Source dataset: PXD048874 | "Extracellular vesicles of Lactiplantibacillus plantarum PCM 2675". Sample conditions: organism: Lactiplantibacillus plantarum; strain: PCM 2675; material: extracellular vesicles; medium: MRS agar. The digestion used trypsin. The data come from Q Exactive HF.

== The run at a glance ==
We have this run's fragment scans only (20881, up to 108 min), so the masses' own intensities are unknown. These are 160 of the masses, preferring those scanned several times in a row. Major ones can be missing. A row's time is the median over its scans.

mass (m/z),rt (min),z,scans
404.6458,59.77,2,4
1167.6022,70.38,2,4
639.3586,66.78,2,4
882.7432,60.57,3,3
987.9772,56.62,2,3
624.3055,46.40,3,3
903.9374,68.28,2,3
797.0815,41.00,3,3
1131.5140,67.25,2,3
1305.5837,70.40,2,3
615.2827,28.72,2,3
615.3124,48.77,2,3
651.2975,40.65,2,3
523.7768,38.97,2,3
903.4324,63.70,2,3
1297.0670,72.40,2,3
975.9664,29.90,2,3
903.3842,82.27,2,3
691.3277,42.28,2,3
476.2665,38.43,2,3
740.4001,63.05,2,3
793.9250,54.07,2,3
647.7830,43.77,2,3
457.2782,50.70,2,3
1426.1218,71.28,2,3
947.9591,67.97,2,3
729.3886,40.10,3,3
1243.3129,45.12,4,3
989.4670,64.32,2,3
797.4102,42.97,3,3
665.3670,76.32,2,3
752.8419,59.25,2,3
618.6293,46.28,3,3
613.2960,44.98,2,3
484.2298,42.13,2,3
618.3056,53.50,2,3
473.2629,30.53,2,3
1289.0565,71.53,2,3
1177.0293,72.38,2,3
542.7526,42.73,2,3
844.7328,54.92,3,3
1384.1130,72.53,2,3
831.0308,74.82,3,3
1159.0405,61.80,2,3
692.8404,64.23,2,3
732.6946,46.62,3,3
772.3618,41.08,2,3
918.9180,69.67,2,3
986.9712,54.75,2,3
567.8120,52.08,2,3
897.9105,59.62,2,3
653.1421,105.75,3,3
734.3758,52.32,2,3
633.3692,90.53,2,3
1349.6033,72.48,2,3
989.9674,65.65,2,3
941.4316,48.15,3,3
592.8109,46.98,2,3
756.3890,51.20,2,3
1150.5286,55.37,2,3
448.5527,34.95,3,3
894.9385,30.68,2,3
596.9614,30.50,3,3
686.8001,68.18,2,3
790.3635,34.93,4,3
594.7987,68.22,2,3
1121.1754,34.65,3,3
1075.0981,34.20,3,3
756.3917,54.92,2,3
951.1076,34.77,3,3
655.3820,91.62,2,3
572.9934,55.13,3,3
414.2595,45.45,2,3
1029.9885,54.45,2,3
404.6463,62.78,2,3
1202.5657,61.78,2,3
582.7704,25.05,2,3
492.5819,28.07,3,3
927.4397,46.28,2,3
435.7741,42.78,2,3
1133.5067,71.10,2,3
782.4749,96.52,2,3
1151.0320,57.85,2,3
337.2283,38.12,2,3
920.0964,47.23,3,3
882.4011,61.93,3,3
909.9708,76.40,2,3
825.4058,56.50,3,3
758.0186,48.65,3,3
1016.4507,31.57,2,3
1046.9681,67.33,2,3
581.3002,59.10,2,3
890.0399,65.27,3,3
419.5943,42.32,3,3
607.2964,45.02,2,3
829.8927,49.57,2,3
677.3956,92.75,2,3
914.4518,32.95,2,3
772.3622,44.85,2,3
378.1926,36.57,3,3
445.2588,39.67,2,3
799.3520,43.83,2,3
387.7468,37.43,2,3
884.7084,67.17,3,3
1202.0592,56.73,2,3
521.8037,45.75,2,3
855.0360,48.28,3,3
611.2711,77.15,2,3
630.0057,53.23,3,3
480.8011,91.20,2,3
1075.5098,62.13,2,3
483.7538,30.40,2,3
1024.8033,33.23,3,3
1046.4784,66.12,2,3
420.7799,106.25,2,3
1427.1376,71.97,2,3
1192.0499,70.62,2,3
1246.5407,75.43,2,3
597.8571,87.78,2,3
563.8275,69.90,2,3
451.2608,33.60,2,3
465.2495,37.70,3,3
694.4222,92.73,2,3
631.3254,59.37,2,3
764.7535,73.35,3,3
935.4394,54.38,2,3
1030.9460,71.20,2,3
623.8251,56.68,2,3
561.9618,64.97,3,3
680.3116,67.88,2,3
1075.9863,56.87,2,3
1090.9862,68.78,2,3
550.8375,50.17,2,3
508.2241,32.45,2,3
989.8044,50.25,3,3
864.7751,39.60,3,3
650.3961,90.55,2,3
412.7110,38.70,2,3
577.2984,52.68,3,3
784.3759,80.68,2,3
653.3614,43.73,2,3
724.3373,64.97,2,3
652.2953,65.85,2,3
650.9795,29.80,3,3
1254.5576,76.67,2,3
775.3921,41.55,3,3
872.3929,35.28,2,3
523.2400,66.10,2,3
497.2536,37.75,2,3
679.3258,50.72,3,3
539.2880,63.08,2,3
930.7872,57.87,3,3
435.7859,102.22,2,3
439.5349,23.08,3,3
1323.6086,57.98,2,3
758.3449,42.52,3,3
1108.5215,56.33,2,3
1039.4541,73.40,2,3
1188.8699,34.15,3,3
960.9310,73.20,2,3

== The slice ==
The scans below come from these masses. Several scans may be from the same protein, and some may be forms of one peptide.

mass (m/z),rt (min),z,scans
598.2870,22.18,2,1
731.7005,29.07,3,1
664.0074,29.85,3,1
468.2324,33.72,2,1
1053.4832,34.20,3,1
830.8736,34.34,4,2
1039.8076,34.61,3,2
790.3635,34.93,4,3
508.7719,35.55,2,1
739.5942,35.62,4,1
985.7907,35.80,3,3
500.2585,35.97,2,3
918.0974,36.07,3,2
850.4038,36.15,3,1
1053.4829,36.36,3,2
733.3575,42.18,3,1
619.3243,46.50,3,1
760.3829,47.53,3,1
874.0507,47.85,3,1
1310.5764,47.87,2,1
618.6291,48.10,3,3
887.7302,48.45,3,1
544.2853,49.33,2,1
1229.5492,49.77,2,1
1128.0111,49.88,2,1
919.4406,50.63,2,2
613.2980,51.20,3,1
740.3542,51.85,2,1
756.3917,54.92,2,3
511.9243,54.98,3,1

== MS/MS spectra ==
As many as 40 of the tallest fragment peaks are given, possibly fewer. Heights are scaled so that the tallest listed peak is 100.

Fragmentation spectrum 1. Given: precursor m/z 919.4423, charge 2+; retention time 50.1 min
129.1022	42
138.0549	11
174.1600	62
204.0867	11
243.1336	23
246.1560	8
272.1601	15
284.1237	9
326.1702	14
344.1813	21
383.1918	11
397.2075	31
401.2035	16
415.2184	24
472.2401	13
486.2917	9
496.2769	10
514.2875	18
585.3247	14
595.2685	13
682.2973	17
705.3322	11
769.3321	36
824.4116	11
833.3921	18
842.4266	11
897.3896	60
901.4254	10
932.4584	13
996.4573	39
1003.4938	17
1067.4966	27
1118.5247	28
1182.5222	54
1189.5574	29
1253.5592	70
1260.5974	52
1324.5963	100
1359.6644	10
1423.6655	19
Interpreted peaks: b2 at 243.1336, y2 at 246.1560, int TAV at 272.1601, b3-H2O at 326.1702, b3 at 344.1813, b4-H2O at 397.2075, int ETAV at 401.2035, b4 at 415.2184, a5 at 486.2917, b5-H2O at 496.2769, b5 at 514.2875, b6 at 585.3247, y5 at 595.2685, y6 at 682.2973, y7-CH4SO at 705.3322, y7 at 769.3321, b9-H2O at 824.4116, y8-CH4SO at 833.3921, b9 at 842.4266, y8 at 897.3896, y9-CH4SO at 932.4584, y9 at 996.4573, y10-CH4SO at 1003.4938, y10 at 1067.4966, y11-CH4SO at 1118.5247, y11 at 1182.5222, y12-CH4SO at 1189.5574, y12 at 1253.5592, y13-CH4SO at 1260.5974, y13 at 1324.5963, y14-CH4SO at 1359.6644, y14 at 1423.6655
Putative IDs:
* IETAVAADAVQSSAMM[+15.9949]AR	65%
* IETAVAADAVQSSAM[+15.9949]MAR	35%

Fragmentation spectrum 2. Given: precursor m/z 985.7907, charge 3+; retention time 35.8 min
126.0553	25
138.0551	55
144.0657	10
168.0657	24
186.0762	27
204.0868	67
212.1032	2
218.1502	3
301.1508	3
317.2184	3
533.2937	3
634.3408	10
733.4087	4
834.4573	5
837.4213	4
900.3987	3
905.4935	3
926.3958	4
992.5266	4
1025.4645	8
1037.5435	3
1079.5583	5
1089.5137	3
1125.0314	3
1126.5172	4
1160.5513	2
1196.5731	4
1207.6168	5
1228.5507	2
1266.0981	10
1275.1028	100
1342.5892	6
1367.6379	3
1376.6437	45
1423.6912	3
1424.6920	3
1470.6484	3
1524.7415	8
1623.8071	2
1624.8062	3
Interpreted peaks: ox HexNAc fragment at 138.0551, ox HexNAc fragment at 144.0657, ox HexNAc-2H2O at 168.0657, ox HexNAc-H2O at 186.0762, ox HexNAc at 204.0868, b3-H2O at 212.1032, y2 at 218.1502, b4 at 301.1508, y3 at 317.2184, y5 at 533.2937, y6 at 634.3408, y7 at 733.4087, y8 at 834.4573, y9 at 905.4935, b10 at 926.3958, y10 at 992.5266, b11 at 1025.4645, y11 at 1079.5583, y21++ at 1089.5137, y22++ at 1125.0314, b12 at 1126.5172, y23++ at 1160.5513, y12 at 1207.6168, Y0++ at 1275.1028, b14 at 1342.5892, Y1++ at 1376.6437, y14 at 1423.6912, y14 13C at 1424.6920, b15 at 1470.6484, y15 at 1524.7415, y16 at 1623.8071, y16 13C at 1624.8062
Putative IDs:
* ASAAASQDSHVTTDQSSATVTSEVAK with O-linked sugar of composition HexNAc2 (+406.159 Da) (unlocalised)	90%

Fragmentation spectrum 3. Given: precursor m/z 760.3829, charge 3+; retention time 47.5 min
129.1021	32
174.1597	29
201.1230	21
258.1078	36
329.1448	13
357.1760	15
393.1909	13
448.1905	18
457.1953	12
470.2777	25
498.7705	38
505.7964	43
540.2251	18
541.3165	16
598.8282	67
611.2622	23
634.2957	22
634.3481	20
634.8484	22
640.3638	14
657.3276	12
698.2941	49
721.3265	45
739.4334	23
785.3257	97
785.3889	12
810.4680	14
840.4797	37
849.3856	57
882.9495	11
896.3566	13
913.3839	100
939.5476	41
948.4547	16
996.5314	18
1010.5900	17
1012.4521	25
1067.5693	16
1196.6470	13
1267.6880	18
Interpreted peaks: b2 at 201.1230, int AAD at 258.1078, int AADA at 329.1448, int VAAD at 357.1760, y3 at 393.1909, y8-H2O++ at 448.1905, y8++ at 457.1953, b9++ at 470.2777, b10++ at 505.7964, y4 at 540.2251, b11++ at 541.3165, b12++ at 598.8282, y5 at 611.2622, y6-CH4SO at 634.2957, b13++ at 634.3481, b13++ 13C at 634.8484, int PKIETA at 640.3638, y6 at 698.2941, y7-CH4SO at 721.3265, y7 at 785.3257, b8 at 840.4797, y8-CH4SO at 849.3856, y8-NH3 at 896.3566, y8 at 913.3839, b9 at 939.5476, y9-CH4SO at 948.4547, b10 at 1010.5900, y9 at 1012.4521, b12 at 1196.6470, b13 at 1267.6880
Putative IDs:
* ISPKIETAVAADAVQSSAM[+15.9949]M[+15.9949]AR	99%

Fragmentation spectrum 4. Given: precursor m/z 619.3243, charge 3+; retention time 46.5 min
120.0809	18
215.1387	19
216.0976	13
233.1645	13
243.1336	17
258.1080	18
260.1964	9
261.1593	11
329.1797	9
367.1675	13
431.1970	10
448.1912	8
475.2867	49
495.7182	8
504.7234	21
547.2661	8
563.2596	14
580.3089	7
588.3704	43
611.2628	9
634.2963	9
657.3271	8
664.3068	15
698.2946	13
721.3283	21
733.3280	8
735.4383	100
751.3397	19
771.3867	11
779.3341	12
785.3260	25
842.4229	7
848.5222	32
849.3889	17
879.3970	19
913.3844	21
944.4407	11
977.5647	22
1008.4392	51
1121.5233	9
Interpreted peaks: immonium F at 120.0809, int SQ at 216.0976, int IF-CO at 233.1645, int QE at 258.1080, y2 at 260.1964, int IF at 261.1593, int LSQ at 329.1797, b7-H2O++ at 367.1675, b8-H2O++ at 431.1970, y4 at 475.2867, b9-H2O++ at 495.7182, b9++ at 504.7234, b5 at 563.2596, y5 at 588.3704, b6 at 664.3068, b7-H2O at 733.3280, y6 at 735.4383, b7 at 751.3397, y7 at 848.5222, b8 at 879.3970, b9-CH4SO at 944.4407, y8 at 977.5647, b9 at 1008.4392, b10 at 1121.5233
Putative IDs:
* STRAM[+15.9949]TSQEIFLSQIK	99%
Likely co-fragmented peptide: IETAVAADAVQSSAM[+15.9949]M[+15.9949]AR (3+), giving b2 at 243.1336, y5 at 611.2628, y6 at 698.2946, b8 at 771.3867, y7 at 785.3260, b9 at 842.4229, y8 at 913.3844

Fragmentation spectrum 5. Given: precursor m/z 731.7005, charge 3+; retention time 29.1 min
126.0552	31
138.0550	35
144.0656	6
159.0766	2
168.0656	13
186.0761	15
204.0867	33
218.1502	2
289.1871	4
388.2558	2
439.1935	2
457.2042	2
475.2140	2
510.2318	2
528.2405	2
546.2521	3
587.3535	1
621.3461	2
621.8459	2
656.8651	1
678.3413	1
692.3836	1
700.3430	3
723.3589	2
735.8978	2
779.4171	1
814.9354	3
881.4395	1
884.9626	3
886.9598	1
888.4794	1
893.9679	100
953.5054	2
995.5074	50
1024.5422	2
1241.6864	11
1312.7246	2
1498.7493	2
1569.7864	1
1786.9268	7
Interpreted peaks: ox HexNAc fragment at 138.0550, ox HexNAc fragment at 144.0656, b2 at 159.0766, ox HexNAc-2H2O at 168.0656, ox HexNAc-H2O at 186.0761, ox HexNAc at 204.0867, y2 at 218.1502, y3 at 289.1871, y4 at 388.2558, b6-H2O at 457.2042, b6 at 475.2140, b7-H2O at 528.2405, b7 at 546.2521, y6 at 587.3535, y12++ at 621.3461, y12++ 13C at 621.8459, y13++ at 656.8651, y14++ at 692.3836, b15++ at 700.3430, y15++ at 735.8978, y16++ at 779.4171, y17++ at 814.9354, y9 at 888.4794, Y0++ at 893.9679, Y1++ at 995.5074, y12 at 1241.6864, y13 at 1312.7246, b16 at 1498.7493, b17 at 1569.7864, Y0 at 1786.9268
Putative IDs:
* SAASSAAPKQATEQAVAAK plus O-linked sugar of composition HexNAc2 (+406.159 Da), site not determined	90%

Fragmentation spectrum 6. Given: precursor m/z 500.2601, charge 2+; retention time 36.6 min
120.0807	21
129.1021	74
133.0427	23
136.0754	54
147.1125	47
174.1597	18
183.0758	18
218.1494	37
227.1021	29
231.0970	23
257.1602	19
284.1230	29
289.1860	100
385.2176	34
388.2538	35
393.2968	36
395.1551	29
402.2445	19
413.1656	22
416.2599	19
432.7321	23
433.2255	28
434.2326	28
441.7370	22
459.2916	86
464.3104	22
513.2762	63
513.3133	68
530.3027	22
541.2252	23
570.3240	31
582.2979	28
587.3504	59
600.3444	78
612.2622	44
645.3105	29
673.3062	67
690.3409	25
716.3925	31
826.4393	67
Interpreted peaks: y1-H2O at 129.1021, y1 at 147.1125, b2 at 183.0758, y2 at 218.1494, b3 at 284.1230, y3 at 289.1860, y4 at 388.2538, b4-H2O at 395.1551, b4 at 413.1656, y5 at 459.2916, b5 at 541.2252, y6-NH3 at 570.3240, y6 at 587.3504, b6 at 612.2622, y7 at 716.3925
Putative IDs:
* [-17.0265]-QATEQAVAAK	99%

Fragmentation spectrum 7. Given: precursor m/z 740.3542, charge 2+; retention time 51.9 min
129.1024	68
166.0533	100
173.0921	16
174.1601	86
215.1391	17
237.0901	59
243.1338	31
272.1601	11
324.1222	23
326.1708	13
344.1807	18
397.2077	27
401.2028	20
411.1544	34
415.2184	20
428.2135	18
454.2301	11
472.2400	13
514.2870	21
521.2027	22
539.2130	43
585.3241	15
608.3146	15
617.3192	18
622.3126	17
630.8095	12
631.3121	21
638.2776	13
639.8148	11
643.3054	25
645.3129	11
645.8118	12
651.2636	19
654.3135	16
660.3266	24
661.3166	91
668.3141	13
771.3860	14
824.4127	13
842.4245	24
Interpreted peaks: y1 at 166.0533, y2-CH4SO at 173.0921, a2 at 215.1391, y2 at 237.0901, b2 at 243.1338, int TAV at 272.1601, y3 at 324.1222, b3-H2O at 326.1708, b3 at 344.1807, b4-H2O at 397.2077, int ETAV at 401.2028, y4 at 411.1544, b4 at 415.2184, b5 at 514.2870, y5-H2O at 521.2027, y5 at 539.2130, b6 at 585.3241, y6 at 638.2776, b8 at 771.3860, b9-H2O at 824.4127, b9 at 842.4245
Putative IDs:
* IETAVAADAVQSSAM[+15.9949]	99%

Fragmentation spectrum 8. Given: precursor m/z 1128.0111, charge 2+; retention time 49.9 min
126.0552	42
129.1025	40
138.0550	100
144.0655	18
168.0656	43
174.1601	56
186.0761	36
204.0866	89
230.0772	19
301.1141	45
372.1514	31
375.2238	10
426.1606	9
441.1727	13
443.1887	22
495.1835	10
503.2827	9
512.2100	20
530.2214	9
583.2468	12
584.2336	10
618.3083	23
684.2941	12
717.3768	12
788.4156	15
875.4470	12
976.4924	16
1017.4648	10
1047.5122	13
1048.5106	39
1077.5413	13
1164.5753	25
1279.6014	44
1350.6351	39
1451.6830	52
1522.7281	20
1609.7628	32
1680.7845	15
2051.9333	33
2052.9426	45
Interpreted peaks: y1-H2O at 129.1025, ox HexNAc fragment at 138.0550, ox HexNAc fragment at 144.0655, ox HexNAc-2H2O at 168.0656, ox HexNAc-H2O at 186.0761, ox HexNAc at 204.0866, b2 at 230.0772, b3 at 301.1141, b4 at 372.1514, y3 at 375.2238, b5-NH3 at 426.1606, b5 at 443.1887, y4 at 503.2827, b6-H2O at 512.2100, b6 at 530.2214, b7-H2O at 583.2468, b7-NH3 at 584.2336, y5 at 618.3083, b8-H2O at 684.2941, y6 at 717.3768, y7 at 788.4156, y8 at 875.4470, y9 at 976.4924, y10 at 1077.5413, y11 at 1164.5753, y12 at 1279.6014, y13 at 1350.6351, y14 at 1451.6830, y15 at 1522.7281, y16 at 1609.7628, y17 at 1680.7845, Y0 at 2051.9333, Y0 13C at 2052.9426
Putative IDs:
* DNAAASATADSTTSAVDQLDK plus O-linked sugar of composition HexNAc1 (+203.079 Da), site not determined	90%

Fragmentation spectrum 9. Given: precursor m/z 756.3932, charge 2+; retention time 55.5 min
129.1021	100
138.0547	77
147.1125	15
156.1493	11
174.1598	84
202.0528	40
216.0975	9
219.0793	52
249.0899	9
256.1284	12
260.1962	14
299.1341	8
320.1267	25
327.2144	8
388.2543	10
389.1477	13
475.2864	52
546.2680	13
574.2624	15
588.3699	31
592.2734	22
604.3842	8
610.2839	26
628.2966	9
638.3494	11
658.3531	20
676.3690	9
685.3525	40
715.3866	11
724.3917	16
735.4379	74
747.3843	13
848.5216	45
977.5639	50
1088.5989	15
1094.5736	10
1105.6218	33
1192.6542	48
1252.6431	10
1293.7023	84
Relative to scan 4, the neutral mass is about 344.18 Da lighter. The peaks in common include that scan's y2, y4, y5, y6, y7 and y8. Shifted by that mass: that scan's b5 to 219.0793 (b2 here), b6 to 320.1267 (b3 here).
Interpreted peaks: y1-H2O at 129.1021, y1 at 147.1125, int SQ at 216.0975, b2 at 219.0793, int M[+15.9949]T at 249.0899, b3-CH4SO at 256.1284, y2 at 260.1962, b3 at 320.1267, y3 at 388.2543, b4-H2O at 389.1477, y4 at 475.2864, y5 at 588.3699, y11-H2O++ at 638.3494, precursor-CH4SO++ at 724.3917, y6 at 735.4379, precursor-H2O++ at 747.3843, y7 at 848.5216, y8 at 977.5639, y9-NH3 at 1088.5989, y9 at 1105.6218, y10 at 1192.6542, y11 at 1293.7023
Putative IDs:
* AM[+15.9949]TSQEIFLSQIK	99%

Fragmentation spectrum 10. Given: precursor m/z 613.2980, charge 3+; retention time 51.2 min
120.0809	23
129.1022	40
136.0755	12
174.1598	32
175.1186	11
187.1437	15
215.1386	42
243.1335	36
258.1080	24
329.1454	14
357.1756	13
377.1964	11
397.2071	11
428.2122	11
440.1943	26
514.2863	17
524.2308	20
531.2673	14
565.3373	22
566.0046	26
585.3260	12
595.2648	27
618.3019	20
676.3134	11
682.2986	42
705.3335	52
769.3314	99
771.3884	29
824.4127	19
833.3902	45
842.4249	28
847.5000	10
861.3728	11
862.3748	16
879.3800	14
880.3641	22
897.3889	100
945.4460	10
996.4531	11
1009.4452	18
Relative to scan 7, the neutral mass is about 358.18 Da heavier. The peaks in common include that scan's b2, b5, b6, b8 and b9. Moved by the same mass: scan 7's y1 to 524.2308 (y4 here), y2 to 595.2648 (y5 here), y3 to 682.2986 (y6 here), y4 to 769.3314 (y7 here), y5 to 897.3889 (y8 here).
Interpreted peaks: y1 at 175.1186, a2 at 215.1386, b2 at 243.1335, int AAD at 258.1080, int AADA at 329.1454, int VAAD at 357.1756, y3 at 377.1964, b4-H2O at 397.2071, y8-H2O++ at 440.1943, b5 at 514.2863, y4 at 524.2308, y5-CH4SO at 531.2673, b6 at 585.3260, y5 at 595.2648, y6-CH4SO at 618.3019, y6 at 682.2986, y7-CH4SO at 705.3335, y7 at 769.3314, b8 at 771.3884, b9-H2O at 824.4127, y8-CH4SO at 833.3902, b9 at 842.4249, y8-H2O at 879.3800, y8-NH3 at 880.3641, y8 at 897.3889, y9 at 996.4531
Putative IDs:
* IETAVAADAVQSSAM[+15.9949]MAR	90%
* IETAVAADAVQSSAMM[+15.9949]AR	10%

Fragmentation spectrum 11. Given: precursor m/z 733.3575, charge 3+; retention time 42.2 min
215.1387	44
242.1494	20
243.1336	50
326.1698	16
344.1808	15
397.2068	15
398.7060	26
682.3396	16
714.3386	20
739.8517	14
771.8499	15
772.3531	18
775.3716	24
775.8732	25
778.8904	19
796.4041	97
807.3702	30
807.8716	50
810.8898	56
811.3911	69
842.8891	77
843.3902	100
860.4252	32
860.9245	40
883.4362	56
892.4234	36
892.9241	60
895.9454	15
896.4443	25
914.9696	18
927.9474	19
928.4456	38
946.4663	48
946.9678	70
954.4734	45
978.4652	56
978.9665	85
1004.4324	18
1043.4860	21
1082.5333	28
Interpreted peaks: a2 at 215.1387, int AVA at 242.1494, b2 at 243.1336, b3-H2O at 326.1698, b3 at 344.1808, b4-H2O at 397.2068, y13-CH4SO++ at 682.3396, y13++ at 714.3386, y14-CH4SO++ at 739.8517, y14++ at 771.8499, y14++ 13C at 772.3531, y15-CH4SO++ at 775.3716, y15-CH4SO++ 13C at 775.8732, y15++ at 807.3702, y15++ 13C at 807.8716, y16-CH4SO++ at 810.8898, y16-CH4SO++ 13C at 811.3911, y16++ at 842.8891, y16++ 13C at 843.3902, y17-CH4SO++ at 860.4252, y17-CH4SO++ 13C at 860.9245, y17++ at 892.4234, y17++ 13C at 892.9241, y18-CH4SO++ at 895.9454, y18-CH4SO++ 13C at 896.4443, y18++ at 927.9474, y18++ 13C at 928.4456, y19-CH4SO++ at 946.4663, y19-CH4SO++ 13C at 946.9678, y19++ at 978.4652, y19++ 13C at 978.9665
Putative IDs:
* IETAVAADAVQSSAM[+15.9949]M[+15.9949]ARSTR	90%

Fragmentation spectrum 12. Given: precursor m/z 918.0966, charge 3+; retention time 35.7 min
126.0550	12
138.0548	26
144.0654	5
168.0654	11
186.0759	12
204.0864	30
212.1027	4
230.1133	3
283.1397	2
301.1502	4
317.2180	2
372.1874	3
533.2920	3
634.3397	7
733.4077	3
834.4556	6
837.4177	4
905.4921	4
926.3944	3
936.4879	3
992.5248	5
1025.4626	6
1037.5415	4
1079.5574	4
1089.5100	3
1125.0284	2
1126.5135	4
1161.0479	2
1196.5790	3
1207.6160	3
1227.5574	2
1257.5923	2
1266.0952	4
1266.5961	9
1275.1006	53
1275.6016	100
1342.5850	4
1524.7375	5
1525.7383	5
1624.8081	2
Interpreted peaks: ox HexNAc fragment at 138.0548, ox HexNAc fragment at 144.0654, ox HexNAc-2H2O at 168.0654, ox HexNAc-H2O at 186.0759, ox HexNAc at 204.0864, b3-H2O at 212.1027, b3 at 230.1133, b4-H2O at 283.1397, b4 at 301.1502, y3 at 317.2180, b5 at 372.1874, y5 at 533.2920, y6 at 634.3397, y7 at 733.4077, y8 at 834.4556, y9 at 905.4921, b10 at 926.3944, y10 at 992.5248, b11 at 1025.4626, y11 at 1079.5574, y21++ at 1089.5100, y22++ at 1125.0284, b12 at 1126.5135, y12 at 1207.6160, b13 at 1227.5574, Y0++ at 1275.1006, Y0++ 13C at 1275.6016, b14 at 1342.5850, y15 at 1524.7375, y15 13C at 1525.7383
Putative IDs:
* ASAAASQDSHVTTDQSSATVTSEVAK + O-linked sugar of composition HexNAc1 (+203.079 Da) (site open)	90%

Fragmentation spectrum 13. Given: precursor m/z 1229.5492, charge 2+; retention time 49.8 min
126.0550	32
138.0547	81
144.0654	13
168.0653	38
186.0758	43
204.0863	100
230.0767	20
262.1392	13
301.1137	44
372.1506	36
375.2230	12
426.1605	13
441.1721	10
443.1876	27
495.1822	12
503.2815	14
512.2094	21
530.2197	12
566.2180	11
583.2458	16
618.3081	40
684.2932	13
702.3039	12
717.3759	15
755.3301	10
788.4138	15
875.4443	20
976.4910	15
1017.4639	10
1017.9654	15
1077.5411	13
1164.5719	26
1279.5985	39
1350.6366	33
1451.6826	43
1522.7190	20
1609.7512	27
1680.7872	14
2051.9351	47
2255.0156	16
Interpreted peaks: ox HexNAc fragment at 138.0547, ox HexNAc fragment at 144.0654, ox HexNAc-2H2O at 168.0653, ox HexNAc-H2O at 186.0758, ox HexNAc at 204.0863, b2 at 230.0767, y2 at 262.1392, b3 at 301.1137, b4 at 372.1506, y3 at 375.2230, b5-NH3 at 426.1605, b5 at 443.1876, y4 at 503.2815, b6-H2O at 512.2094, b6 at 530.2197, b7-H2O at 583.2458, y5 at 618.3081, b8-H2O at 684.2932, b8 at 702.3039, y6 at 717.3759, b9-H2O at 755.3301, y7 at 788.4138, y8 at 875.4443, y9 at 976.4910, y10 at 1077.5411, y11 at 1164.5719, y12 at 1279.5985, y13 at 1350.6366, y14 at 1451.6826, y15 at 1522.7190, y16 at 1609.7512, y17 at 1680.7872, Y0 at 2051.9351, Y1 at 2255.0156
Putative IDs:
* DNAAASATADSTTSAVDQLDK with O-linked sugar of composition HexNAc2 (+406.159 Da) (unlocalised)	90%

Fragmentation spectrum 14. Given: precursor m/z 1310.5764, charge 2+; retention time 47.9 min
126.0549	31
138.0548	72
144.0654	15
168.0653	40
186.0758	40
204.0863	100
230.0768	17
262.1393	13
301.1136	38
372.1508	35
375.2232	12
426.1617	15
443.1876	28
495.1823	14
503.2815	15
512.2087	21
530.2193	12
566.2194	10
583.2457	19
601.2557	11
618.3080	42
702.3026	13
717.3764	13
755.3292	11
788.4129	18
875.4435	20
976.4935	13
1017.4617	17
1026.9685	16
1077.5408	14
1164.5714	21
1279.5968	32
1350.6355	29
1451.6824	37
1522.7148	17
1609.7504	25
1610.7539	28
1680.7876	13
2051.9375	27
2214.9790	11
Interpreted peaks: ox HexNAc fragment at 138.0548, ox HexNAc fragment at 144.0654, ox HexNAc-2H2O at 168.0653, ox HexNAc-H2O at 186.0758, ox HexNAc at 204.0863, b2 at 230.0768, y2 at 262.1393, b3 at 301.1136, b4 at 372.1508, y3 at 375.2232, b5-NH3 at 426.1617, b5 at 443.1876, y4 at 503.2815, b6-H2O at 512.2087, b6 at 530.2193, b7-H2O at 583.2457, b7 at 601.2557, y5 at 618.3080, b8 at 702.3026, y6 at 717.3764, b9-H2O at 755.3292, y7 at 788.4129, y8 at 875.4435, y9 at 976.4935, y10 at 1077.5408, y11 at 1164.5714, y12 at 1279.5968, y13 at 1350.6355, y14 at 1451.6824, y15 at 1522.7148, y16 at 1609.7504, y16 13C at 1610.7539, y17 at 1680.7876, Y0 at 2051.9375
Putative IDs:
* DNAAASATADSTTSAVDQLDK with O-linked sugar of composition HexNAc2Hex1 (+568.212 Da) (unlocalised)	90%

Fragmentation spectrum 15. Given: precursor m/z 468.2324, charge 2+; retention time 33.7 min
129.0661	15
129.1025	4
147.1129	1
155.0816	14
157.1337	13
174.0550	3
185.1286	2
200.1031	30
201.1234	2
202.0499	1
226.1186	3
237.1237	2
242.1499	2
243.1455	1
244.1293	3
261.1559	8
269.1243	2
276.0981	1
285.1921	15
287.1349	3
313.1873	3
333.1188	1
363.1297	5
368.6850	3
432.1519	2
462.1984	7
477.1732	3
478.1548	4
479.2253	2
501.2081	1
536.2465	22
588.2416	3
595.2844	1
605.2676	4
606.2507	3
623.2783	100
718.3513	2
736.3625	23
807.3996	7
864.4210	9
Interpreted peaks: b2 at 129.0661, y1-H2O at 129.1025, y1 at 147.1129, int AI-CO at 157.1337, int AI at 185.1286, b3 at 200.1031, int IS at 201.1234, int GAI at 242.1499, y2-H2O at 243.1455, y2-NH3 at 244.1293, y2 at 261.1559, int GW[+31.9898] at 276.0981, a4 at 285.1921, b4 at 313.1873, int W[+31.9898]N at 333.1188, int SGW[+31.9898] at 363.1297, y6++ at 368.6850, y3-NH3 at 462.1984, int SGW[+31.9898]N at 477.1732, y3 at 479.2253, y4 at 536.2465, y5-H2O at 605.2676, y5-NH3 at 606.2507, y5 at 623.2783, y6-H2O at 718.3513, y6 at 736.3625, y7 at 807.3996, y8 at 864.4210
Putative IDs:
* AGAISGW[+31.9898]NK	90%

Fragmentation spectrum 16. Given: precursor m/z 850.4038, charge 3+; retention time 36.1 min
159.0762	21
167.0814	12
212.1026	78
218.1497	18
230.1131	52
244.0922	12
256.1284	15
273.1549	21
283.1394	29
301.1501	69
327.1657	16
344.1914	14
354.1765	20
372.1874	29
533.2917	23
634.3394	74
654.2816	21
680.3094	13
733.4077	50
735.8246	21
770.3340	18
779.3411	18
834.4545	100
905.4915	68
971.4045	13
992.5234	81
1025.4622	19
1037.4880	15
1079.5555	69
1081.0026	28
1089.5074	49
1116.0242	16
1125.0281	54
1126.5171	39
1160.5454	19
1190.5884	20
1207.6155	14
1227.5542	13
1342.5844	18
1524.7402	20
Interpreted peaks: b2 at 159.0762, b3-H2O at 212.1026, y2 at 218.1497, b3 at 230.1131, int QD at 244.0922, a4 at 273.1549, b4-H2O at 283.1394, b4 at 301.1501, a5 at 344.1914, b5-H2O at 354.1765, b5 at 372.1874, y5 at 533.2917, y6 at 634.3394, y7 at 733.4077, b15++ at 735.8246, b16-H2O++ at 770.3340, b16++ at 779.3411, y8 at 834.4545, y9 at 905.4915, y10 at 992.5234, b11 at 1025.4622, y20-NH3++ at 1037.4880, y11 at 1079.5555, y21-NH3++ at 1081.0026, y21++ at 1089.5074, y22-H2O++ at 1116.0242, y22++ at 1125.0281, b12 at 1126.5171, y23++ at 1160.5454, y12-NH3 at 1190.5884, y12 at 1207.6155, b13 at 1227.5542, b14 at 1342.5844, y15 at 1524.7402
Putative IDs:
* ASAAASQDSHVTTDQSSATVTSEVAK	99%

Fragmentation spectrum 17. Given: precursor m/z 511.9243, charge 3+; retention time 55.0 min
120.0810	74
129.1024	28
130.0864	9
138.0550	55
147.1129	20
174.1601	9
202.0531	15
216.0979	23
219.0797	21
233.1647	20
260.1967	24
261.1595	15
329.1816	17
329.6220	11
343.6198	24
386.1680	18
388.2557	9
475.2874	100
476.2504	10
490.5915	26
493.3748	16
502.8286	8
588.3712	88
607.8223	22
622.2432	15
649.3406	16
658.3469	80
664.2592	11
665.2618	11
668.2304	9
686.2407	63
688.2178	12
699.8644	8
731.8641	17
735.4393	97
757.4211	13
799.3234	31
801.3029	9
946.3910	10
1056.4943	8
Compared with scan 9, the neutral mass is about 21.98 Da heavier. Shared peaks include that scan's b2, y1, y2, y3, y4, y5 and y6.
Interpreted peaks: immonium F at 120.0810, y1-H2O at 129.1024, y1-NH3 at 130.0864, y1 at 147.1129, int SQ at 216.0979, b2 at 219.0797, int IF-CO at 233.1647, y2 at 260.1967, int IF at 261.1595, int LSQ at 329.1816, y3 at 388.2557, y4 at 475.2874, int FLSQ at 476.2504, precursor-CH4SO+++ at 490.5915, y5 at 588.3712, y10++ at 607.8223, b6-CH4SO at 622.2432, y11-H2O++ at 649.3406, y11++ at 658.3469, b6-H2O at 668.2304, b6 at 686.2407, y12-CH4SO++ at 699.8644, y12++ at 731.8641, y6 at 735.4393, b7 at 799.3234, b8 at 946.3910
Putative IDs:
* AM[+15.9949]TSQEIFLSQIK with a sodium ion in place of a proton (+21.982 Da) (unlocalised)	90%

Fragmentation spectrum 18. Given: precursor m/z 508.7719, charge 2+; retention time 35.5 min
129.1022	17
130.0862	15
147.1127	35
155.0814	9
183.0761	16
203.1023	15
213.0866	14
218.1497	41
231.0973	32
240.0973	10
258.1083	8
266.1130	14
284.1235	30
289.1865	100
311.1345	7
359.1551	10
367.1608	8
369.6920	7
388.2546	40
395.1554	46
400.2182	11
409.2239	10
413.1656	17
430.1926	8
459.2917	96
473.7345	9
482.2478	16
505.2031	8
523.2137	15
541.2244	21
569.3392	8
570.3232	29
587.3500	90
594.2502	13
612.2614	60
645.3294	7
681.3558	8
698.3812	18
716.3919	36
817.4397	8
Against scan 6, the neutral mass is about 17.02 Da heavier. Shared peaks include that scan's y1, y2, y3, y4, y5, y6 and y7. Shifted by that mass: that scan's b4 to 430.1926.
Interpreted peaks: y1-H2O at 129.1022, y1-NH3 at 130.0862, y1 at 147.1127, b2-NH3 at 183.0761, int TE-CO at 203.1023, int TE-H2O at 213.0866, y2 at 218.1497, int TE at 231.0973, int EQ-H2O at 240.0973, int EQ at 258.1083, b3-NH3 at 284.1235, y3 at 289.1865, int TEQ at 359.1551, y4 at 388.2546, y8-H2O++ at 400.2182, y8++ at 409.2239, b4-NH3 at 413.1656, b4 at 430.1926, y5 at 459.2917, b5-NH3 at 541.2244, y6-NH3 at 570.3232, y6 at 587.3500, b6-NH3 at 612.2614, y7-H2O at 698.3812, y7 at 716.3919, y8 at 817.4397
Putative IDs:
* QATEQAVAAK	99%

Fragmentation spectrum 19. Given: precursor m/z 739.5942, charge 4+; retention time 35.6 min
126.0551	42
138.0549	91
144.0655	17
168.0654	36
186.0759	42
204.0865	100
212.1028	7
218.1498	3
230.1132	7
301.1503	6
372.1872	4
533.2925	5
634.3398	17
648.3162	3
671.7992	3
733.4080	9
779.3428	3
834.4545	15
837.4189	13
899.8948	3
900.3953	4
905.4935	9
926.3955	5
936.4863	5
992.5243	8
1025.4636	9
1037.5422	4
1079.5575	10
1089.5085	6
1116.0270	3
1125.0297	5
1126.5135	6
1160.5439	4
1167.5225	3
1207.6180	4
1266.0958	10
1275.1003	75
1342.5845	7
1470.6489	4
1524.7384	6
Interpreted peaks: ox HexNAc fragment at 138.0549, ox HexNAc fragment at 144.0655, ox HexNAc-2H2O at 168.0654, ox HexNAc-H2O at 186.0759, ox HexNAc at 204.0865, b3-H2O at 212.1028, y2 at 218.1498, b3 at 230.1132, b4 at 301.1503, b5 at 372.1872, y5 at 533.2925, y6 at 634.3398, b14++ at 671.7992, y7 at 733.4080, b16++ at 779.3428, y8 at 834.4545, b19-H2O++ at 899.8948, b19-NH3++ at 900.3953, y9 at 905.4935, b10 at 926.3955, y10 at 992.5243, b11 at 1025.4636, y11 at 1079.5575, y21++ at 1089.5085, y22-H2O++ at 1116.0270, y22++ at 1125.0297, b12 at 1126.5135, y23++ at 1160.5439, y12 at 1207.6180, Y0++ at 1275.1003, b14 at 1342.5845, b15 at 1470.6489, y15 at 1524.7384
Putative IDs:
* ASAAASQDSHVTTDQSSATVTSEVAK and O-linked sugar of composition HexNAc2 (+406.159 Da), position not fixed by the fragments	90%

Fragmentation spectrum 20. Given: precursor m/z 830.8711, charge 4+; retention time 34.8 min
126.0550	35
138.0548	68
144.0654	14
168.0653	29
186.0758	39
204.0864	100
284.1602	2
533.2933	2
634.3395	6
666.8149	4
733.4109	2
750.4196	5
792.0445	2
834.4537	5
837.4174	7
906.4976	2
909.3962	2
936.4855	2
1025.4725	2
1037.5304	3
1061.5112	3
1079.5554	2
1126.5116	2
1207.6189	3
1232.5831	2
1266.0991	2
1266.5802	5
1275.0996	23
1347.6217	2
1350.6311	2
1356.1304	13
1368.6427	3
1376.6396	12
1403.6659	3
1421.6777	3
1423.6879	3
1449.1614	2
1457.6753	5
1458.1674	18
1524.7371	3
Interpreted peaks: -
Putative IDs: unknown

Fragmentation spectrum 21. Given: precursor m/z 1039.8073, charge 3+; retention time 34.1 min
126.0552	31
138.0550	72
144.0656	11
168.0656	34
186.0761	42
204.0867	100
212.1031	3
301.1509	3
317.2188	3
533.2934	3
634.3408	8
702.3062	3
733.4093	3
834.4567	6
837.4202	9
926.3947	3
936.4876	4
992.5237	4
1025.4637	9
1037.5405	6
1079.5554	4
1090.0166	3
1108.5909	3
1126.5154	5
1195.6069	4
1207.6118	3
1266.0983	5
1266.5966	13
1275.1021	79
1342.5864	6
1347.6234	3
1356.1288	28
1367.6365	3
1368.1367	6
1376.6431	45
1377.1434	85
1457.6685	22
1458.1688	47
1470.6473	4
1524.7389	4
Interpreted peaks: ox HexNAc fragment at 138.0550, ox HexNAc fragment at 144.0656, ox HexNAc-2H2O at 168.0656, ox HexNAc-H2O at 186.0761, ox HexNAc at 204.0867, b3-H2O at 212.1031, b4 at 301.1509, y3 at 317.2188, y5 at 533.2934, y6 at 634.3408, b8 at 702.3062, y7 at 733.4093, y8 at 834.4567, b10 at 926.3947, y10 at 992.5237, b11 at 1025.4637, y11 at 1079.5554, b12 at 1126.5154, y12 at 1207.6118, Y0++ at 1275.1021, b14 at 1342.5864, Y1++ at 1376.6431, Y1++ 13C at 1377.1434, b15 at 1470.6473, y15 at 1524.7389
Putative IDs:
* ASAAASQDSHVTTDQSSATVTSEVAK and O-linked sugar of composition HexNAc2Hex1 (+568.212 Da), position not fixed by the fragments	90%

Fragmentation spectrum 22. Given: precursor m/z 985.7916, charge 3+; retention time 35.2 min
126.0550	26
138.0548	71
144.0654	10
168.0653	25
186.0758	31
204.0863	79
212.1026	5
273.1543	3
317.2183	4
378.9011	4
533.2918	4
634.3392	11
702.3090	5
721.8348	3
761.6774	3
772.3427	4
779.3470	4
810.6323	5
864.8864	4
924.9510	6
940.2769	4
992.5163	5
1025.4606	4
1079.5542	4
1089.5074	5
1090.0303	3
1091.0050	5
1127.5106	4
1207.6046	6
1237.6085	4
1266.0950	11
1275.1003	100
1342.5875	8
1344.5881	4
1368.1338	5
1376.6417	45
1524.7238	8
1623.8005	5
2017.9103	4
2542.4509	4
Interpreted peaks: ox HexNAc fragment at 138.0548, ox HexNAc fragment at 144.0654, ox HexNAc-2H2O at 168.0653, ox HexNAc-H2O at 186.0758, ox HexNAc at 204.0863, b3-H2O at 212.1026, y3 at 317.2183, y5 at 533.2918, y6 at 634.3392, b8 at 702.3090, b16++ at 779.3470, y10 at 992.5163, b11 at 1025.4606, y11 at 1079.5542, y21++ at 1089.5074, y12 at 1207.6046, Y0++ at 1275.1003, b14 at 1342.5875, Y1++ at 1376.6417, y15 at 1524.7238, y16 at 1623.8005
Putative IDs:
* ASAAASQDSHVTTDQSSATVTSEVAK + O-linked sugar of composition HexNAc2 (+406.159 Da) (site open)	90%

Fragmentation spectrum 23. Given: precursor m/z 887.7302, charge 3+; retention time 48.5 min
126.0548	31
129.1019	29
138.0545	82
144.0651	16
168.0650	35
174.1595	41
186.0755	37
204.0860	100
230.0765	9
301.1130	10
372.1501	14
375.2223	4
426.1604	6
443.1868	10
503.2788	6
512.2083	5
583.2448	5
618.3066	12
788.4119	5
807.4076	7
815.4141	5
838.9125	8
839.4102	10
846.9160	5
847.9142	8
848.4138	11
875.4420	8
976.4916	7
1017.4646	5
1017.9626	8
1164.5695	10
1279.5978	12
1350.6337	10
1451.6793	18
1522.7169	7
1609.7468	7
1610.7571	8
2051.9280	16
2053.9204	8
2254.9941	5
Interpreted peaks: y1-H2O at 129.1019, ox HexNAc fragment at 138.0545, ox HexNAc fragment at 144.0651, ox HexNAc-2H2O at 168.0650, ox HexNAc-H2O at 186.0755, ox HexNAc at 204.0860, b2 at 230.0765, b3 at 301.1130, b4 at 372.1501, y3 at 375.2223, b5-NH3 at 426.1604, b5 at 443.1868, y4 at 503.2788, b6-H2O at 512.2083, b7-H2O at 583.2448, y5 at 618.3066, y7 at 788.4119, y8 at 875.4420, y9 at 976.4916, y11 at 1164.5695, y12 at 1279.5978, y13 at 1350.6337, y14 at 1451.6793, y15 at 1522.7169, y16 at 1609.7468, y16 13C at 1610.7571, Y0 at 2051.9280, Y1 at 2254.9941
Putative IDs:
* DNAAASATADSTTSAVDQLDK + O-linked sugar of composition HexNAc3 (+609.238 Da) (site open)	90%

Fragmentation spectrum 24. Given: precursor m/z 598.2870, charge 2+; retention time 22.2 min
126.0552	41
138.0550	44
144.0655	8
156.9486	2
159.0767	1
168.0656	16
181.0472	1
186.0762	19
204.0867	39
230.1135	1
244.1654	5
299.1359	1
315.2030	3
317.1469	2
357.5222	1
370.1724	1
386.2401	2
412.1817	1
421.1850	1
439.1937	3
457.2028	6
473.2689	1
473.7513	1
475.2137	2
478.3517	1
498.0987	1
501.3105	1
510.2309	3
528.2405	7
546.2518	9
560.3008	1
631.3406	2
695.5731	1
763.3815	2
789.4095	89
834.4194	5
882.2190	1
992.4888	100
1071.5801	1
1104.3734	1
Interpreted peaks: ox HexNAc fragment at 138.0550, ox HexNAc fragment at 144.0655, b2 at 159.0767, ox HexNAc-2H2O at 168.0656, ox HexNAc-H2O at 186.0762, ox HexNAc at 204.0867, b3 at 230.1135, y2 at 244.1654, b4-H2O at 299.1359, y3 at 315.2030, b4 at 317.1469, y4 at 386.2401, b6-H2O at 457.2028, y5 at 473.2689, b6 at 475.2137, b7-H2O at 528.2405, b7 at 546.2518, y6 at 560.3008, y7 at 631.3406, Y0 at 789.4095, Y1 at 992.4888
Putative IDs:
* SAASSAAPK + O-linked sugar of composition HexNAc2 (+406.159 Da) (site open)	90%

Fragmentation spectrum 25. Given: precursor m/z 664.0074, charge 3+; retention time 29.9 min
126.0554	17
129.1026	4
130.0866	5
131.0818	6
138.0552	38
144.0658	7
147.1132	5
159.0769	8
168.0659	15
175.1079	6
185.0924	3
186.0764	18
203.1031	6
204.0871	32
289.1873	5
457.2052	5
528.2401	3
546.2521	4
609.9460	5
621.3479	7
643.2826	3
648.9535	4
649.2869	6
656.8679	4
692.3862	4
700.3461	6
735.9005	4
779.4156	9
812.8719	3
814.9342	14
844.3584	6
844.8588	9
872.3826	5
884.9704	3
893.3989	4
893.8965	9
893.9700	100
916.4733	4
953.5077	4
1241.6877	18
Interpreted peaks: y1-H2O at 129.1026, y1-NH3 at 130.0866, a2 at 131.0818, ox HexNAc fragment at 138.0552, ox HexNAc fragment at 144.0658, y1 at 147.1132, b2 at 159.0769, ox HexNAc-2H2O at 168.0659, ox HexNAc-H2O at 186.0764, ox HexNAc at 204.0871, y3 at 289.1873, b6-H2O at 457.2052, b7-H2O at 528.2401, b7 at 546.2521, y12++ at 621.3479, y13++ at 656.8679, y14++ at 692.3862, b15++ at 700.3461, y15++ at 735.9005, y16++ at 779.4156, y17++ at 814.9342, Y0++ at 893.9700, y12 at 1241.6877
Putative IDs:
* SAASSAAPKQATEQAVAAK + O-linked sugar of composition HexNAc1 (+203.079 Da) (site open)	90%

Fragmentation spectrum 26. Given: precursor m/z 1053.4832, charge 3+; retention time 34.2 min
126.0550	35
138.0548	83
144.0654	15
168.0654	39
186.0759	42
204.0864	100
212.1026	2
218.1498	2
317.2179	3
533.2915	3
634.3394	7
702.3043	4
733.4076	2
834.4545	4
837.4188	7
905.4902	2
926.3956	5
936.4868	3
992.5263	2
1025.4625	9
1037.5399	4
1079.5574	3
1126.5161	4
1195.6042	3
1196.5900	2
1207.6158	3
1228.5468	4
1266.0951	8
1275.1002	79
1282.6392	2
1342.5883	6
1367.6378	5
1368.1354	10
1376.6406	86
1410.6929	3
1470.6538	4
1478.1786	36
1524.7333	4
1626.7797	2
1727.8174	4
Interpreted peaks: ox HexNAc fragment at 138.0548, ox HexNAc fragment at 144.0654, ox HexNAc-2H2O at 168.0654, ox HexNAc-H2O at 186.0759, ox HexNAc at 204.0864, b3-H2O at 212.1026, y2 at 218.1498, y3 at 317.2179, y5 at 533.2915, y6 at 634.3394, b8 at 702.3043, y7 at 733.4076, y8 at 834.4545, y9 at 905.4902, b10 at 926.3956, y10 at 992.5263, b11 at 1025.4625, y11 at 1079.5574, b12 at 1126.5161, y12 at 1207.6158, Y0++ at 1275.1002, b14 at 1342.5883, Y1++ at 1376.6406, b15 at 1470.6538, y15 at 1524.7333
Putative IDs:
* ASAAASQDSHVTTDQSSATVTSEVAK, carrying O-linked sugar of composition HexNAc3 (+609.238 Da) at an undetermined site	90%

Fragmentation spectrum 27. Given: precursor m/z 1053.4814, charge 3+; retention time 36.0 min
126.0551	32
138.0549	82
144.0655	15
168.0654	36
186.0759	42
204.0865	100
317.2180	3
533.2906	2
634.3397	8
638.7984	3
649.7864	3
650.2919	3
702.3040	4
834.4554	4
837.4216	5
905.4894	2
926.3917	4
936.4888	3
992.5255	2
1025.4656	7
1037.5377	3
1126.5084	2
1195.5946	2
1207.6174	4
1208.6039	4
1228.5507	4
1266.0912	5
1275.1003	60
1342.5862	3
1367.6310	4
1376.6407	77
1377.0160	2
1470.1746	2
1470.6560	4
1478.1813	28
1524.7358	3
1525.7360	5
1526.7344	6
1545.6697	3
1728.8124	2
Interpreted peaks: ox HexNAc fragment at 138.0549, ox HexNAc fragment at 144.0655, ox HexNAc-2H2O at 168.0654, ox HexNAc-H2O at 186.0759, ox HexNAc at 204.0865, y3 at 317.2180, y5 at 533.2906, y6 at 634.3397, b8 at 702.3040, y8 at 834.4554, y9 at 905.4894, b10 at 926.3917, y10 at 992.5255, b11 at 1025.4656, b12 at 1126.5084, y12 at 1207.6174, Y0++ at 1275.1003, b14 at 1342.5862, Y1++ at 1376.6407, b15 at 1470.6560, y15 at 1524.7358, y15 13C at 1525.7360, y15 13C2 at 1526.7344
Putative IDs:
* ASAAASQDSHVTTDQSSATVTSEVAK + O-linked sugar of composition HexNAc3 (+609.238 Da) (site open)	90%

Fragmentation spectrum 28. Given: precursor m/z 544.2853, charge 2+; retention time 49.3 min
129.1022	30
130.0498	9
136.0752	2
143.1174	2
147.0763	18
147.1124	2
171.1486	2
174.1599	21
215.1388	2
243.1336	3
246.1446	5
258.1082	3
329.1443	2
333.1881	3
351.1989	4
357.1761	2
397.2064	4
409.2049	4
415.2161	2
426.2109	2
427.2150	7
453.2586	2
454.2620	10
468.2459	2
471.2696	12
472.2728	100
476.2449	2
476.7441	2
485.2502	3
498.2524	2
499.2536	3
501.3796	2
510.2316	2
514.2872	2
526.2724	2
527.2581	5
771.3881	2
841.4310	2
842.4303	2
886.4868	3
Compared with scan 7, the neutral mass is about 392.14 Da lighter. The peaks in common include that scan's b2, b4, b5, b8 and b9. Shifted by that mass: that scan's y5 to 147.0763 (y1 here), y6 to 246.1446 (y2 here).
Interpreted peaks: y1-NH3 at 130.0498, y1 at 147.0763, a2 at 215.1388, b2 at 243.1336, y2 at 246.1446, b4-H2O at 397.2064, b4 at 415.2161, b5 at 514.2872, b8 at 771.3881, b9 at 842.4303
Putative IDs:
* IETAVAADAVQ	99%

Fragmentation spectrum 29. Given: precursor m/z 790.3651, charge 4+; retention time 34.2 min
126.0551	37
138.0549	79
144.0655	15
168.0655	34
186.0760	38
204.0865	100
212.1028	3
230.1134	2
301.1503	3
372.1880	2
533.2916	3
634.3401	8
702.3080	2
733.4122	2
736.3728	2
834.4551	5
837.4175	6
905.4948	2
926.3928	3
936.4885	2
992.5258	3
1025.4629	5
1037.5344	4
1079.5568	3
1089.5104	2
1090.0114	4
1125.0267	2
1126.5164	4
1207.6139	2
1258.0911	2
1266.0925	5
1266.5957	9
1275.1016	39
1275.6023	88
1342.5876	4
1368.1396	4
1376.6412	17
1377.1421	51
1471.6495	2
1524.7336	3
Interpreted peaks: ox HexNAc fragment at 138.0549, ox HexNAc fragment at 144.0655, ox HexNAc-2H2O at 168.0655, ox HexNAc-H2O at 186.0760, ox HexNAc at 204.0865, b3-H2O at 212.1028, b3 at 230.1134, b4 at 301.1503, b5 at 372.1880, y5 at 533.2916, y6 at 634.3401, b8 at 702.3080, y7 at 733.4122, y8 at 834.4551, y9 at 905.4948, b10 at 926.3928, y10 at 992.5258, b11 at 1025.4629, y11 at 1079.5568, y21++ at 1089.5104, y21++ 13C at 1090.0114, y22++ at 1125.0267, b12 at 1126.5164, y12 at 1207.6139, Y0++ at 1275.1016, Y0++ 13C at 1275.6023, b14 at 1342.5876, Y1++ at 1376.6412, Y1++ 13C at 1377.1421, y15 at 1524.7336
Putative IDs:
* ASAAASQDSHVTTDQSSATVTSEVAK with O-linked sugar of composition HexNAc3 (+609.238 Da); the site is not settled	90%

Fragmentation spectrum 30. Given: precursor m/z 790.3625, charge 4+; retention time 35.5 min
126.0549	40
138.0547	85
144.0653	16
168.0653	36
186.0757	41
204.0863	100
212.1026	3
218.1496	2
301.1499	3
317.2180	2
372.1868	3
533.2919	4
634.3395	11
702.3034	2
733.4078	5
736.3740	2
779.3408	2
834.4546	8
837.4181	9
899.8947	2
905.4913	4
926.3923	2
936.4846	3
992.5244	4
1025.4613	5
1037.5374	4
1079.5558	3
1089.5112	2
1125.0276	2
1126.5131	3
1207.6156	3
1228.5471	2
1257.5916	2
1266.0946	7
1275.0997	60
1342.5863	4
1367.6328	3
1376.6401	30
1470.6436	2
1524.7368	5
Interpreted peaks: ox HexNAc fragment at 138.0547, ox HexNAc fragment at 144.0653, ox HexNAc-2H2O at 168.0653, ox HexNAc-H2O at 186.0757, ox HexNAc at 204.0863, b3-H2O at 212.1026, y2 at 218.1496, b4 at 301.1499, y3 at 317.2180, b5 at 372.1868, y5 at 533.2919, y6 at 634.3395, b8 at 702.3034, y7 at 733.4078, b16++ at 779.3408, y8 at 834.4546, b19-H2O++ at 899.8947, y9 at 905.4913, b10 at 926.3923, y10 at 992.5244, b11 at 1025.4613, y11 at 1079.5558, y21++ at 1089.5112, y22++ at 1125.0276, b12 at 1126.5131, y12 at 1207.6156, Y0++ at 1275.0997, b14 at 1342.5863, Y1++ at 1376.6401, b15 at 1470.6436, y15 at 1524.7368
Putative IDs:
* ASAAASQDSHVTTDQSSATVTSEVAK with O-linked sugar of composition HexNAc3 (+609.238 Da); the site is not settled	90%

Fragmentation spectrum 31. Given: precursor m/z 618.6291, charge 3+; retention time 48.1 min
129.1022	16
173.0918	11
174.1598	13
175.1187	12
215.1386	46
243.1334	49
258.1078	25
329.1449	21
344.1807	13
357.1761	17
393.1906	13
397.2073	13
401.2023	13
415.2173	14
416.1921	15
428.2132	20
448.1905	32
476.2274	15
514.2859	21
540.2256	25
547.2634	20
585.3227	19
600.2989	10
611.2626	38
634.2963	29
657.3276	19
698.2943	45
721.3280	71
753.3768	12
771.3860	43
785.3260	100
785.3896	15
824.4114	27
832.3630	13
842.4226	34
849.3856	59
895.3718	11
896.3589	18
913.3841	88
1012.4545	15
Against scan 10, the neutral mass is about 15.99 Da heavier. Recurring here: scan 10's b2, b5, b6, b8, b9 and y1. Shifted by that mass: scan 10's y3 to 393.1906, y4 to 540.2256, y5 to 611.2626, y6 to 698.2943, y7 to 785.3260.
Interpreted peaks: int TA at 173.0918, y1 at 175.1187, a2 at 215.1386, b2 at 243.1334, int AAD at 258.1078, int AADA at 329.1449, b3 at 344.1807, int VAAD at 357.1761, y3 at 393.1906, b4-H2O at 397.2073, int ETAV at 401.2023, b4 at 415.2173, y8-H2O++ at 448.1905, y4-CH4SO at 476.2274, b5 at 514.2859, y4 at 540.2256, y5-CH4SO at 547.2634, b6 at 585.3227, y5 at 611.2626, y6-CH4SO at 634.2963, y6 at 698.2943, y7-CH4SO at 721.3280, b8-H2O at 753.3768, b8 at 771.3860, y7 at 785.3260, b9-H2O at 824.4114, b9 at 842.4226, y8-CH4SO at 849.3856, y8-H2O at 895.3718, y8-NH3 at 896.3589, y8 at 913.3841, y9 at 1012.4545
Putative IDs:
* IETAVAADAVQSSAM[+15.9949]M[+15.9949]AR	99%

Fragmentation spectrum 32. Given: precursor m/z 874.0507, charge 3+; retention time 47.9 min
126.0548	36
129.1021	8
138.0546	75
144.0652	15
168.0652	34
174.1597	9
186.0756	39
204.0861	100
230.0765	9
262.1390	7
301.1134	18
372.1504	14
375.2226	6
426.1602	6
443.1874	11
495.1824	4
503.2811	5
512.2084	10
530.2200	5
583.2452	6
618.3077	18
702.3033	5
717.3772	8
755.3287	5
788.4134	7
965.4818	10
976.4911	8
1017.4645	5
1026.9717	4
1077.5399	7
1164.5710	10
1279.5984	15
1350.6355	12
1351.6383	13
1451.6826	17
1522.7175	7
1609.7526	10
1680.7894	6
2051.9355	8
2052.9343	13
Interpreted peaks: y1-H2O at 129.1021, ox HexNAc fragment at 138.0546, ox HexNAc fragment at 144.0652, ox HexNAc-2H2O at 168.0652, ox HexNAc-H2O at 186.0756, ox HexNAc at 204.0861, b2 at 230.0765, y2 at 262.1390, b3 at 301.1134, b4 at 372.1504, y3 at 375.2226, b5-NH3 at 426.1602, b5 at 443.1874, y4 at 503.2811, b6-H2O at 512.2084, b6 at 530.2200, b7-H2O at 583.2452, y5 at 618.3077, b8 at 702.3033, y6 at 717.3772, b9-H2O at 755.3287, y7 at 788.4134, y9 at 976.4911, y10 at 1077.5399, y11 at 1164.5710, y12 at 1279.5984, y13 at 1350.6355, y13 13C at 1351.6383, y14 at 1451.6826, y15 at 1522.7175, y16 at 1609.7526, y17 at 1680.7894, Y0 at 2051.9355, Y0 13C at 2052.9343
Putative IDs:
* DNAAASATADSTTSAVDQLDK, carrying O-linked sugar of composition HexNAc2Hex1 (+568.212 Da) at an undetermined site	90%

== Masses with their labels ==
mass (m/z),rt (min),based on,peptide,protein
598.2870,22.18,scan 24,SAASSAAPK with O-linked sugar of composition HexNAc2 (+406.159 Da); the site is not settled,SH3 domain-containing protein (A0AAX1KBQ8)
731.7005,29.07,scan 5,"SAASSAAPKQATEQAVAAK plus O-linked sugar of composition HexNAc2 (+406.159 Da), site not determined",SH3 domain-containing protein (A0AAX1KBQ8)
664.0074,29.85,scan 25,"SAASSAAPKQATEQAVAAK, carrying O-linked sugar of composition HexNAc1 (+203.079 Da) at an undetermined site",SH3 domain-containing protein (A0AAX1KBQ8)
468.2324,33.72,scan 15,AGAISGW[+31.9898]NK,SH3 domain-containing protein (A0AAX1KBQ8)
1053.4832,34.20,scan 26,"ASAAASQDSHVTTDQSSATVTSEVAK and O-linked sugar of composition HexNAc3 (+609.238 Da), position not fixed by the fragments",SH3 domain-containing protein (A0AAX1KBQ8)
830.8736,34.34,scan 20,unlabelled,-
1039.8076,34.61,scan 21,ASAAASQDSHVTTDQSSATVTSEVAK + O-linked sugar of composition HexNAc2Hex1 (+568.212 Da) (site open),SH3 domain-containing protein (A0AAX1KBQ8)
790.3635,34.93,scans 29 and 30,ASAAASQDSHVTTDQSSATVTSEVAK with O-linked sugar of composition HexNAc3 (+609.238 Da); the site is not settled,SH3 domain-containing protein (A0AAX1KBQ8)
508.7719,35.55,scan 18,QATEQAVAAK,SH3 domain-containing protein (A0AAX1KBQ8)
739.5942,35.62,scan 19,ASAAASQDSHVTTDQSSATVTSEVAK with O-linked sugar of composition HexNAc2 (+406.159 Da) (unlocalised),SH3 domain-containing protein (A0AAX1KBQ8)
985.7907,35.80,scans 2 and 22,ASAAASQDSHVTTDQSSATVTSEVAK + O-linked sugar of composition HexNAc2 (+406.159 Da) (site open),SH3 domain-containing protein (A0AAX1KBQ8)
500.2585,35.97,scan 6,[-17.0265]-QATEQAVAAK,SH3 domain-containing protein (A0AAX1KBQ8)
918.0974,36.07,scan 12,"ASAAASQDSHVTTDQSSATVTSEVAK plus O-linked sugar of composition HexNAc1 (+203.079 Da), site not determined",SH3 domain-containing protein (A0AAX1KBQ8)
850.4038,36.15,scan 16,ASAAASQDSHVTTDQSSATVTSEVAK,SH3 domain-containing protein (A0AAX1KBQ8)
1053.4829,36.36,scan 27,ASAAASQDSHVTTDQSSATVTSEVAK with O-linked sugar of composition HexNAc3 (+609.238 Da) (unlocalised),SH3 domain-containing protein (A0AAX1KBQ8)
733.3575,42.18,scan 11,IETAVAADAVQSSAM[+15.9949]M[+15.9949]ARSTR,SH3 domain-containing protein (A0AAX1KBQ8)
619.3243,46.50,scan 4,STRAM[+15.9949]TSQEIFLSQIK,SH3 domain-containing protein (A0AAX1KBQ8)
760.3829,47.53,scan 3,ISPKIETAVAADAVQSSAM[+15.9949]M[+15.9949]AR,SH3 domain-containing protein (A0AAX1KBQ8)
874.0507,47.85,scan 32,DNAAASATADSTTSAVDQLDK with O-linked sugar of composition HexNAc2Hex1 (+568.212 Da); the site is not settled,SH3 domain-containing protein (A0AAX1KBQ8)
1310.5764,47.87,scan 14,DNAAASATADSTTSAVDQLDK + O-linked sugar of composition HexNAc2Hex1 (+568.212 Da) (site open),SH3 domain-containing protein (A0AAX1KBQ8)
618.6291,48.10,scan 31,IETAVAADAVQSSAM[+15.9949]M[+15.9949]AR,SH3 domain-containing protein (A0AAX1KBQ8)
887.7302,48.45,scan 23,DNAAASATADSTTSAVDQLDK with O-linked sugar of composition HexNAc3 (+609.238 Da) (unlocalised),SH3 domain-containing protein (A0AAX1KBQ8)
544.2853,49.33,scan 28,IETAVAADAVQ,SH3 domain-containing protein (A0AAX1KBQ8)
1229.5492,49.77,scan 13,DNAAASATADSTTSAVDQLDK with O-linked sugar of composition HexNAc2 (+406.159 Da) (unlocalised),SH3 domain-containing protein (A0AAX1KBQ8)
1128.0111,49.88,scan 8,"DNAAASATADSTTSAVDQLDK and O-linked sugar of composition HexNAc1 (+203.079 Da), position not fixed by the fragments",SH3 domain-containing protein (A0AAX1KBQ8)
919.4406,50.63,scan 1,IETAVAADAVQSSAMM[+15.9949]AR (site uncertain),SH3 domain-containing protein (A0AAX1KBQ8)
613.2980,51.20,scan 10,IETAVAADAVQSSAM[+15.9949]MAR (site uncertain),SH3 domain-containing protein (A0AAX1KBQ8)
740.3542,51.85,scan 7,IETAVAADAVQSSAM[+15.9949],SH3 domain-containing protein (A0AAX1KBQ8)
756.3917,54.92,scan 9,AM[+15.9949]TSQEIFLSQIK,SH3 domain-containing protein (A0AAX1KBQ8)
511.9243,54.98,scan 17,AM[+15.9949]TSQEIFLSQIK with a sodium ion in place of a proton (+21.982 Da); the site is not settled,SH3 domain-containing protein (A0AAX1KBQ8)

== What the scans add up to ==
- Scans 1, 2, 3, 4, 5, 6, 7, 8, 9, 10, 11, 12, 13, 14, 15, 16, 17, 18, 19, 21, 22, 23, 24, 25, 26, 27, 28, 29, 30, 31 and 32: 13 peptides of SH3 domain-containing protein (JH395_04225, A0AAX1KBQ8, Lactiplantibacillus plantarum). These scans cover residues 128-148 and 170-261 of its 785 residues.